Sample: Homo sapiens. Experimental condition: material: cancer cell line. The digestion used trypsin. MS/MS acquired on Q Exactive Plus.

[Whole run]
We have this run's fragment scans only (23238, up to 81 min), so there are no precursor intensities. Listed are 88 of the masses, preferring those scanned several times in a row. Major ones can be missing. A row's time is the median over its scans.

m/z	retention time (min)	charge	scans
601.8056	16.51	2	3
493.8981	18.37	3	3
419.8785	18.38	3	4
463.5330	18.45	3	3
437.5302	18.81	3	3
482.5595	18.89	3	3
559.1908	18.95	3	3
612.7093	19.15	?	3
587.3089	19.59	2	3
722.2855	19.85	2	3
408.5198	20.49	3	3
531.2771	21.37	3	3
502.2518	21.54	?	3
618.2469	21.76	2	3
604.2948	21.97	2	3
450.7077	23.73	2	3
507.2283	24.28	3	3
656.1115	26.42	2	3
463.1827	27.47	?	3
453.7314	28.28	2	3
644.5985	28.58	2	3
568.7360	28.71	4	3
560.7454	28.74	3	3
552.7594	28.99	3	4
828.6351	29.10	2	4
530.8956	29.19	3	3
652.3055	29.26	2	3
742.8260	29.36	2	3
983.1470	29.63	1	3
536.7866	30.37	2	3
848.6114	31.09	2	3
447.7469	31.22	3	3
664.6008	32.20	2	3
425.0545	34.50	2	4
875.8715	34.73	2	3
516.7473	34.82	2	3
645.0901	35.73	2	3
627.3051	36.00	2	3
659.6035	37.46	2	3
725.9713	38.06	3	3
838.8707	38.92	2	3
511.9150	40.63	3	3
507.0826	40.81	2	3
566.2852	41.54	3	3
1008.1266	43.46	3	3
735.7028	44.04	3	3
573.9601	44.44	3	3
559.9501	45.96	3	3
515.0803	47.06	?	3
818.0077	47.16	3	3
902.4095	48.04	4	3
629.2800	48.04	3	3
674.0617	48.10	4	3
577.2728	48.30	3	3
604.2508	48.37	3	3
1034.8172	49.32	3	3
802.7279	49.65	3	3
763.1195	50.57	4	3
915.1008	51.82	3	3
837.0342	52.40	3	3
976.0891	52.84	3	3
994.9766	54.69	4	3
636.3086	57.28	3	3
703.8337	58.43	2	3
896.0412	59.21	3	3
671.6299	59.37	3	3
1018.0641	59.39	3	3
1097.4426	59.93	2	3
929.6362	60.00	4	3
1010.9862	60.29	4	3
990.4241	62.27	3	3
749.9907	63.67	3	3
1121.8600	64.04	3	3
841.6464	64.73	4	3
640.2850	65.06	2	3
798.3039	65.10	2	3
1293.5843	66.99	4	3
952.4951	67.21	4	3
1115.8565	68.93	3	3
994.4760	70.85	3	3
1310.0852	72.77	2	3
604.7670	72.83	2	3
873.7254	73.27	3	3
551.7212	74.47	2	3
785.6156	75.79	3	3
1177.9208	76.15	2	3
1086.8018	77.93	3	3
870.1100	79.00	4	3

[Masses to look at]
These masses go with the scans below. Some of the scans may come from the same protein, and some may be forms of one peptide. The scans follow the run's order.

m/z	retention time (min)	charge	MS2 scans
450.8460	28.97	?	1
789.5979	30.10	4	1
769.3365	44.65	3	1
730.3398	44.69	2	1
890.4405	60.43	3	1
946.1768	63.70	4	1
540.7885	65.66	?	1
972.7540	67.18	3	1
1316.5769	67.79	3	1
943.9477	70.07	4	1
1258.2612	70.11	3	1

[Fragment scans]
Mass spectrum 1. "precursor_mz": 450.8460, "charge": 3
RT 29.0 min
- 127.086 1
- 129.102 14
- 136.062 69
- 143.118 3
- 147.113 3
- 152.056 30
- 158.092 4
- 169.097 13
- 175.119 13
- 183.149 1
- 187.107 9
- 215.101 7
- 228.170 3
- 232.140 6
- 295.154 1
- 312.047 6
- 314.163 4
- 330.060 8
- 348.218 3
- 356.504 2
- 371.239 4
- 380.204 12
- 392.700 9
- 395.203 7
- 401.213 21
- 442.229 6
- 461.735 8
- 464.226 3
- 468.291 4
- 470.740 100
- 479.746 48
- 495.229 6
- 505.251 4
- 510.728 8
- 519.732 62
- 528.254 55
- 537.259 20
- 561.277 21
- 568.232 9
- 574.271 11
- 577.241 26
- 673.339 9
Annotation: 519.732 = y9-H3PO4++, 577.241 = y10-H3PO4++, 561.277 = y5-H3PO4, 175.119 = y1, 187.107 = a2, 215.101 = b2, 395.203 = y3, 232.140 = y2, 158.092 = y1-NH3, 464.226 = y4-H3PO4
Candidates: {"VDGPRS(+79.97)PS(+79.97)YGR": "very strong"}
From: Serine/arginine-rich splicing factor 1 (SRSF1, Q07955)

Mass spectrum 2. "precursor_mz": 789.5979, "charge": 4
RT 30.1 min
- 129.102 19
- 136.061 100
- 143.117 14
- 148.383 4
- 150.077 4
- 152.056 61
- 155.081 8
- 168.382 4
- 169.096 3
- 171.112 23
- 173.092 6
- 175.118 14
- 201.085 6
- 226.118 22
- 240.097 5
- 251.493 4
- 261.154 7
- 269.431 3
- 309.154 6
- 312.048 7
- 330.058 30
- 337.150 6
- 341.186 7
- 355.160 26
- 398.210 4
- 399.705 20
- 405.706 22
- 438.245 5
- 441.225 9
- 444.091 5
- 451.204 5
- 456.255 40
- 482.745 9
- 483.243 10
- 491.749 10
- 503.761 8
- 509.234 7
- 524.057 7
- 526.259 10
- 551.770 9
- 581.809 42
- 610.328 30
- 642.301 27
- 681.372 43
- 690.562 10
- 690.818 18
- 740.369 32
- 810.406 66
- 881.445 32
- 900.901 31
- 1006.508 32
Annotation: 810.406 = b8, 456.255 = b4, 1006.508 = y9, 881.445 = b9, 900.901 = y17-H3PO4++, 610.328 = b6, 642.301 = y5, 355.160 = internal AEPG, 171.112 = internal VA, 405.706 = b8++, 226.118 = internal PGA, 129.102 = y1-H2O, 143.117 = internal VA-CO, 526.259 = b11-H2O++, 491.749 = b10++, 483.243 = b10-H2O++ iso1, 482.745 = b10-H2O++, 441.225 = b9++, 155.081 = internal PG, 503.761 = y9++, 261.154 = y2, 341.186 = b7++, 173.092 = internal AT, 201.085 = internal AE, 438.245 = b4-H2O, 398.210 = y3, 169.096 = internal PA
Candidates: {"RVAEPGAEATSSTGEES(+79.97)GSEHPPAVPM(+15.99)HNK": "very weak", "RVAEPGAEATSSTGEESGS(+79.97)EHPPAVPM(+15.99)HNK": "very weak", "RVAEPGAEATS(+79.97)STGEESGSEHPPAVPM(+15.99)HNK": "very weak", "RVAEPGAEAT(+79.97)SSTGEESGSEHPPAVPM(+15.99)HNK": "very weak"}
Positional isomers that this scan does not fully resolve.
From: Ribosomal RNA processing protein 1 homolog B (RRP1B, Q14684), if the peptide is right

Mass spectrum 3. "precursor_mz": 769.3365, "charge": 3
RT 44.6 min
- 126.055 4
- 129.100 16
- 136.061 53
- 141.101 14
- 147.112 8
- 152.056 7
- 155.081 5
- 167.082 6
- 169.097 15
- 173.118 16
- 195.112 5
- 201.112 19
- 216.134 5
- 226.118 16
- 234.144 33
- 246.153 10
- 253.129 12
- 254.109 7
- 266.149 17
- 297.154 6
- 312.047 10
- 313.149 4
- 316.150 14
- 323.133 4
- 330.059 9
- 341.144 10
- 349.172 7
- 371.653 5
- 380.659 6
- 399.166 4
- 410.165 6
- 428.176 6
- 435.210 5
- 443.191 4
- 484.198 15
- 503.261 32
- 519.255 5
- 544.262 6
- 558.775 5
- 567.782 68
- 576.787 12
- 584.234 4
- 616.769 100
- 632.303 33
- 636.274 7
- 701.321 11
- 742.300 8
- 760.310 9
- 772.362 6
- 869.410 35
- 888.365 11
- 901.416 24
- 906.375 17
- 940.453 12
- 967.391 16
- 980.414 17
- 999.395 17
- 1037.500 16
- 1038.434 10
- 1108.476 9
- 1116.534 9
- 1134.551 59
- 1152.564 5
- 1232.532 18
Annotation: 616.769 = y11++, 567.782 = y11-H3PO4++, 1134.551 = y11-H3PO4, 869.410 = y8-H3PO4, 234.144 = y2, 632.303 = y5, 1232.532 = y11, 266.149 = internal PAP, 906.375 = b10, 226.118 = internal QP, 967.391 = y8, 1037.500 = y10-H3PO4, 129.100 = y1-H2O, 484.198 = y8++, 169.097 = internal PA, 141.101 = internal PA-CO, 940.453 = y9-H3PO4, 888.365 = b10-H2O, 701.321 = y6-H3PO4, 1038.434 = y9, 341.144 = b4-H2O, 760.310 = b9-H2O, 147.112 = y1, 349.172 = y3, 297.154 = internal QPA, 428.176 = b5-H2O, 772.362 = y7-H3PO4, 519.255 = y10-H3PO4++, 195.112 = internal PP, 435.210 = y8-H3PO4++, 216.134 = y2-H2O, 399.166 = internal PWD
Candidates: {"EAASSSSGTQPAPPAPAS(+79.97)PWDSK": "very strong"}
From: Splicing factor, arginine/serine-rich 19 (SCAF1, Q9H7N4)

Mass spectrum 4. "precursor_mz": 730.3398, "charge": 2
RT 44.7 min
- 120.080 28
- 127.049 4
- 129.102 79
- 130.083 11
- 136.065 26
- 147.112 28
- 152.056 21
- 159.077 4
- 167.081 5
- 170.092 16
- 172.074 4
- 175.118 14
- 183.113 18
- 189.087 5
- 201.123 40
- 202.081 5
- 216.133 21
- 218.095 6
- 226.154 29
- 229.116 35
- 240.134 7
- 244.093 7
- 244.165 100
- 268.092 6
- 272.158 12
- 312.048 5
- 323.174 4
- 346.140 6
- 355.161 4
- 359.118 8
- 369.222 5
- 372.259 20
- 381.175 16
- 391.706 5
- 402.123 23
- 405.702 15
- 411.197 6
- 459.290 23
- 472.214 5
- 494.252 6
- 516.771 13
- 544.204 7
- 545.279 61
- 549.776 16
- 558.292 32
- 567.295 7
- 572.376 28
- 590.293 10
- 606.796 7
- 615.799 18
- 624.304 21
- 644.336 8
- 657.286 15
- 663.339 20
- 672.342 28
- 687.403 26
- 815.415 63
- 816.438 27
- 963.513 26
Annotation: 244.165 = y2, 129.102 = y1-H2O, 201.123 = a2, 229.116 = b2, 226.154 = y2-H2O, 572.376 = y5, 120.080 = Imm-F, 147.112 = y1, 816.438 = y7, 687.403 = y6, 963.513 = y8, 459.290 = y4, 372.259 = y3, 657.286 = b11++, 516.771 = y9-H3PO4++, 567.295 = y10-H3PO4++
Candidates: {"LDTS(+79.97)FEDLSKPK": "strong"}
From: Ribonuclease P protein subunit p38 (RPP38, P78345)

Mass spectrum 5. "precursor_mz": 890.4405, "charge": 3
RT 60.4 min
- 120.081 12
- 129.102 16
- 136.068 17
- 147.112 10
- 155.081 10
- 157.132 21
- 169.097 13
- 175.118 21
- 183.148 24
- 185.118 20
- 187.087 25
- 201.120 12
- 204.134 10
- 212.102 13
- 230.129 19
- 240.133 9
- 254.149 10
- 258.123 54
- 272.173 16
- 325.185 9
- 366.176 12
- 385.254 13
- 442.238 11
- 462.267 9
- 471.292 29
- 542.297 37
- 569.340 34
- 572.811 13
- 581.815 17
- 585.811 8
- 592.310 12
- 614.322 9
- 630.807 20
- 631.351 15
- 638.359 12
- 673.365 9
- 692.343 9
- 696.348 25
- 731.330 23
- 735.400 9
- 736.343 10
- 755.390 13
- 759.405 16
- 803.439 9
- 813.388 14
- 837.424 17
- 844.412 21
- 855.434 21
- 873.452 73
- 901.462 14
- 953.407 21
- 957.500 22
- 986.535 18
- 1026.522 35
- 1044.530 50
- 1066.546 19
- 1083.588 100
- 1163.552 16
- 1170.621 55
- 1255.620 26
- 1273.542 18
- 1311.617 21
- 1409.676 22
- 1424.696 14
Annotation: 1044.530 = b10, 1026.522 = b10-H2O, 471.292 = y5, 1255.620 = b13, 696.348 = b15-H2O++, 731.330 = b7, 957.500 = b9, 855.434 = y9-H3PO4, 953.407 = y9, 844.412 = b8, 630.807 = y12++, 581.815 = y12-H3PO4++, 129.102 = y1-H2O, 1163.552 = y11, 813.388 = y17++, 212.102 = internal PGG, 366.176 = internal PGGPG, 442.238 = b4, 204.134 = y2, 736.343 = y15++, 147.112 = y1, 462.267 = internal PGPPL, 325.185 = internal PGLG
Candidates: {"RLGDSSDLLSPGGPGPPLPMSS(+79.97)PGLGK": "moderate", "RLGDSSDLLSPGGPGPPLPMS(+79.97)SPGLGK": "very weak"}
Positional isomers that this scan does not fully resolve.
From: RAS guanyl-releasing protein 4 (RASGRP4, Q8TDF6)

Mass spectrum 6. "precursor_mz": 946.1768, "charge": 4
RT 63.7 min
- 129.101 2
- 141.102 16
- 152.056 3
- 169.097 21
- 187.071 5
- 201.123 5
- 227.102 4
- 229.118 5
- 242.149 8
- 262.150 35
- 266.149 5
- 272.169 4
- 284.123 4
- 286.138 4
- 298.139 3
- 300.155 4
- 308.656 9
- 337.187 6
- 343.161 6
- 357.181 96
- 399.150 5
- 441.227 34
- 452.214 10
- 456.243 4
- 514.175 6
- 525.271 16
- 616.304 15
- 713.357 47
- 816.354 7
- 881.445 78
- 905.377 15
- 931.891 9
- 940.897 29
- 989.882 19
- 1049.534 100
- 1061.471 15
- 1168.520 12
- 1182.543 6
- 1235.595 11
Annotation: 1049.534 = y11, 357.181 = y7++, 881.445 = y9, 713.357 = y7, 262.150 = y2, 441.227 = y9++, 940.897 = b19-H3PO4++, 169.097 = b2, 989.882 = b19++, 141.102 = a2, 525.271 = y11++, 905.377 = b18-H3PO4++, 616.304 = y6, 1061.471 = b21-H3PO4++, 1168.520 = b23-H3PO4++, 1235.595 = y13, 452.214 = internal PPAAD, 308.656 = y6++, 242.149 = internal LQ, 343.161 = internal QVD, 1182.543 = b11, 514.175 = internal PEGDD, 337.187 = internal PAPA, 266.149 = internal PAP, 187.071 = internal EG, 201.123 = internal LS, 399.150 = internal PEGD, 229.118 = internal DL, 227.102 = internal PE, 286.138 = internal DLG, 284.123 = internal PEG, 300.155 = internal LGE, 456.243 = internal LQVD, 298.139 = b3
Candidates: {"APEGDDFLSLHAES(+79.97)DGEGALQVDLGEPAPAPPAADSR": "moderate", "APEGDDFLS(+79.97)LHAESDGEGALQVDLGEPAPAPPAADSR": "very weak"}
Positional isomers that this scan does not fully resolve.
From: Splicing factor, arginine/serine-rich 19 (SCAF1, Q9H7N4)

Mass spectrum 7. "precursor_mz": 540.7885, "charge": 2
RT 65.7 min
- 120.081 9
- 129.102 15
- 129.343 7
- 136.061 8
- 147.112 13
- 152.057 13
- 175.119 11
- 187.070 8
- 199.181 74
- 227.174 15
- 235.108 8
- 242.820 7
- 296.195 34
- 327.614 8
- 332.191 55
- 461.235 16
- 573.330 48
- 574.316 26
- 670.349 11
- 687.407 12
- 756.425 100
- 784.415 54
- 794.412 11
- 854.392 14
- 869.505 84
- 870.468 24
Annotation: 756.425 = y7-H3PO4, 869.505 = y8-H3PO4, 199.181 = a2, 332.191 = y3, 296.195 = b3-H3PO4, 574.316 = y5, 461.235 = y4, 227.174 = b2, 129.102 = y1-H2O, 854.392 = y7, 147.112 = y1, 687.407 = y6, 187.070 = internal EG
Candidates: {"ILS(+79.97)LLEGQK": "very strong"}
From: Aldehyde dehydrogenase family 3 member A2 (ALDH3A2, P51648)

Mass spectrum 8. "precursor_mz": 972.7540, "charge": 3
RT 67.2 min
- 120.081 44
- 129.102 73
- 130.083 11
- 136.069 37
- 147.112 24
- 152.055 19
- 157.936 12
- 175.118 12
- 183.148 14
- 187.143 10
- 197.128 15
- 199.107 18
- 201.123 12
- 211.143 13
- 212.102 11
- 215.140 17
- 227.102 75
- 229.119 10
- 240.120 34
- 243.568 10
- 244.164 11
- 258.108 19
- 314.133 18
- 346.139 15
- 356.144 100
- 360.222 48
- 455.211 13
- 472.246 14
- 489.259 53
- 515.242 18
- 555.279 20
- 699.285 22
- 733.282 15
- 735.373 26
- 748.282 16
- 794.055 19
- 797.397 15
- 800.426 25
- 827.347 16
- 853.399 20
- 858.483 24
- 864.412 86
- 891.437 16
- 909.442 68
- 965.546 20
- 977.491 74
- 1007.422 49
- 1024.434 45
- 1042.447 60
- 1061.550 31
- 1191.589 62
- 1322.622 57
Annotation: 356.144 = internal PEE, 864.412 = y7, 977.491 = y8, 129.102 = y1-H2O, 1191.589 = y10, 1042.447 = b9-H3PO4, 1322.622 = y11, 489.259 = y4, 360.222 = y3, 735.373 = y6, 147.112 = y1, 699.285 = b12-H3PO4++, 748.282 = b12++, 827.347 = b7-H3PO4, 346.139 = internal VMD, 472.246 = y4-NH3, 455.211 = internal PEEV
Candidates: {"ES(+79.97)EKQQDSQPEEVMDVLEM(+15.99)VENVK": "weak", "ESEKQQDS(+79.97)QPEEVMDVLEM(+15.99)VENVK": "weak"}
Positional isomers that this scan does not fully resolve.
From: Pinin (PNN, Q9H307)

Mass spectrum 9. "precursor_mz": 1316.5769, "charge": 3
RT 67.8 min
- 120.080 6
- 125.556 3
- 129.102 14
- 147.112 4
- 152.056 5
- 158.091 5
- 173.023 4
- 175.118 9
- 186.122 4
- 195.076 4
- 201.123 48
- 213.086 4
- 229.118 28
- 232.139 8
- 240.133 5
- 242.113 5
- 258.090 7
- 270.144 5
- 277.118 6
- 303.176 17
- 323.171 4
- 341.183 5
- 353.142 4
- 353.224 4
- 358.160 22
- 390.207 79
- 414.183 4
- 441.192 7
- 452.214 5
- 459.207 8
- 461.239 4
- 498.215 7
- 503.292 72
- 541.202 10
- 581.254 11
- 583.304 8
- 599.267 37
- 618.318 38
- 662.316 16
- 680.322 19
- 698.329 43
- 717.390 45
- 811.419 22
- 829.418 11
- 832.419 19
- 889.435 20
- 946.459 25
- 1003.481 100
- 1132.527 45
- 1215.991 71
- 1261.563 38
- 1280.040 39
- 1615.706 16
Annotation: 1003.481 = y11, 390.207 = y4, 503.292 = y5, 201.123 = a2, 717.390 = y7, 1132.527 = y12, 698.329 = b7-H2O, 1261.563 = y13, 618.318 = y6, 599.267 = b6-H2O, 229.118 = b2, 946.459 = y10, 811.419 = b8-H2O, 358.160 = b3, 889.435 = y9, 832.419 = y8, 303.176 = y3, 829.418 = b8, 175.118 = y1, 232.139 = y2, 459.207 = b4, 441.192 = b4-H2O, 258.090 = internal PC(+57.02), 498.215 = b5-H2O, 277.118 = internal FE, 120.080 = Imm-F, 158.091 = y1-NH3, 461.239 = internal FEIA
Candidates: {"DLETGTVLFEIAKPC(+57.02)VS(+79.97)DQEEDEEEGGGDVDISAGR selected as M+1": "weak", "DLETGT(+79.97)VLFEIAKPC(+57.02)VSDQEEDEEEGGGDVDISAGR selected as M+1": "very weak"}
Positional isomers that this scan does not fully resolve.
From: Protein unc-119 homolog B (UNC119B, A6NIH7)

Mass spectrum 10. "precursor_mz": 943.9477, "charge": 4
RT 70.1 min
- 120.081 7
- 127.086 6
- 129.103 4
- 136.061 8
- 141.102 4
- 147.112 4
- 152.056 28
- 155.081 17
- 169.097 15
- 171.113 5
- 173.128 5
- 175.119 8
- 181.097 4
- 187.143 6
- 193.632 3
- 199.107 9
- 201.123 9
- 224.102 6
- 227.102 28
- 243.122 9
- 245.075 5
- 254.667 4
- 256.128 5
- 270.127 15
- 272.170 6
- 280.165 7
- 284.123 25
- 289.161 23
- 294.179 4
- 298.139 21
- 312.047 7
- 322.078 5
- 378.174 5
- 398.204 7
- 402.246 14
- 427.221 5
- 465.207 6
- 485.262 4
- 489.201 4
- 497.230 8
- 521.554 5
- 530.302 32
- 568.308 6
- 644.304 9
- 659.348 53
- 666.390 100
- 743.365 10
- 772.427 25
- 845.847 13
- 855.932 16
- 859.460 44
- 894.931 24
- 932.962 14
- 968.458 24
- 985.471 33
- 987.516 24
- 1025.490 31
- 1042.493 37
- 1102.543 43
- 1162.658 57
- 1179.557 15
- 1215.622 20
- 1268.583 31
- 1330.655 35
Annotation: 659.348 = y5, 859.460 = y7, 1102.543 = y9, 1042.493 = b11, 1330.655 = y11, 985.471 = b10, 530.302 = y4, 1268.583 = b13, 227.102 = internal PE, 772.427 = y6, 284.123 = internal GPE, 987.516 = y8, 289.161 = y2, 1215.622 = y10, 155.081 = internal PG, 855.932 = y15-H3PO4++, 932.962 = y17-H3PO4++, 402.246 = y3, 743.365 = b7, 644.304 = b6, 201.123 = internal LS, 199.107 = internal PT, 175.119 = y1, 497.230 = internal PGDQV, 120.081 = Imm-F, 127.086 = internal PG-CO, 256.128 = internal TGP, 173.128 = internal LS-CO, 171.113 = internal PT-CO, 322.078 = internal PGS(+79.97), 485.262 = y8-H2O++, 181.097 = internal PT-H2O
Candidates: {"FPGDQVVNGAGPELSTGPSPGS(+79.97)PTLDIDQSIEQLNR": "strong", "FPGDQVVNGAGPELSTGPSPGSPT(+79.97)LDIDQSIEQLNR": "very weak"}
Positional isomers that this scan does not fully resolve.
From: Tensin-3 (TNS3, Q68CZ2)

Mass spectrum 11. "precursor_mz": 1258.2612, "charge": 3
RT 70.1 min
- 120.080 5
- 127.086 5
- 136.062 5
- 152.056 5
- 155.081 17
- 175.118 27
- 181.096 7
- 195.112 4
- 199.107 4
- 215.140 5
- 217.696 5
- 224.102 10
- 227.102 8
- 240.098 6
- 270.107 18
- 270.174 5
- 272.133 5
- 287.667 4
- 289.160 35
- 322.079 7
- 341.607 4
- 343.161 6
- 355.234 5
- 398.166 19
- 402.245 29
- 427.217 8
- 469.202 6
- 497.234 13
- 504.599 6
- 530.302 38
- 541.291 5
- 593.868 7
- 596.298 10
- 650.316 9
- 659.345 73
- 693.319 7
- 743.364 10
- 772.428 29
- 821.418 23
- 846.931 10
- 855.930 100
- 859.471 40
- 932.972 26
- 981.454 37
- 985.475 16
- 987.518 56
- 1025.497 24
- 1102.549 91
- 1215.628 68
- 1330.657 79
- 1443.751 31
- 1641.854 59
The same neutral mass as scan 10, in a different charge state and at about the same time. Recurring here: that scan's y4, y5, y6, y7, y8, y9, y10 and y11.
Annotation: 855.930 = y15-H3PO4++, 1102.549 = y9, 1330.657 = y11, 659.345 = y5, 1215.628 = y10, 1641.854 = y14, 987.518 = y8, 859.471 = y7, 530.302 = y4, 289.160 = y2, 1443.751 = y12, 772.428 = y6, 402.245 = y3, 175.118 = y1, 932.972 = y17-H3PO4++, 821.418 = y14++, 398.166 = internal PGDQ, 270.107 = internal PGD, 155.081 = internal PG, 985.475 = b10, 497.234 = internal PGDQV, 743.364 = b7, 596.298 = internal PGDQVV, 427.217 = internal PELS, 227.102 = internal PE, 322.079 = internal PGS(+79.97), 181.096 = internal PT-H2O, 343.161 = internal DQV, 127.086 = internal PG-CO, 120.080 = Imm-F, 272.133 = y2-NH3, 215.140 = internal TL, 199.107 = internal PT
Candidates: {"FPGDQVVNGAGPELSTGPSPGS(+79.97)PTLDIDQSIEQLNR": "strong"}
From: Tensin-3 (TNS3, Q68CZ2)

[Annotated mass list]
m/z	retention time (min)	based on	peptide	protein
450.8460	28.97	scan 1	VDGPRS(+79.97)PS(+79.97)YGR	SRSF1
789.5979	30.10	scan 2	RVAEPGAEATSSTGEES(+79.97)GSEHPPAVPM(+15.99)HNK (only a guess)	RRP1B, if the peptide is right
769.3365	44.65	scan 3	EAASSSSGTQPAPPAPAS(+79.97)PWDSK	SCAF1
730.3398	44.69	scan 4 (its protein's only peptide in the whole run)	LDTS(+79.97)FEDLSKPK	RPP38 (rests on one peptide)
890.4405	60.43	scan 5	RLGDSSDLLSPGGPGPPLPMSS(+79.97)PGLGK (site uncertain)	RASGRP4
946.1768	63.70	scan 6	APEGDDFLSLHAES(+79.97)DGEGALQVDLGEPAPAPPAADSR (site uncertain)	SCAF1
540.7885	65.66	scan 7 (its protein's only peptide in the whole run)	ILS(+79.97)LLEGQK	ALDH3A2 (rests on one peptide)
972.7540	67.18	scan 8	ES(+79.97)EKQQDSQPEEVMDVLEM(+15.99)VENVK (site uncertain)	PNN
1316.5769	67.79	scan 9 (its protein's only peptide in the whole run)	DLETGTVLFEIAKPC(+57.02)VS(+79.97)DQEEDEEEGGGDVDISAGR selected as M+1 (site uncertain)	UNC119B (rests on one peptide)
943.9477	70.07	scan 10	FPGDQVVNGAGPELSTGPSPGS(+79.97)PTLDIDQSIEQLNR (site uncertain)	TNS3
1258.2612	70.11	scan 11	FPGDQVVNGAGPELSTGPSPGS(+79.97)PTLDIDQSIEQLNR	TNS3

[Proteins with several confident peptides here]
- Scans 3 and 6: 2 peptides of Splicing factor, arginine/serine-rich 19 (SCAF1, Q9H7N4). These scans cover residues 440-476 and 531-553 of its 1312 residues.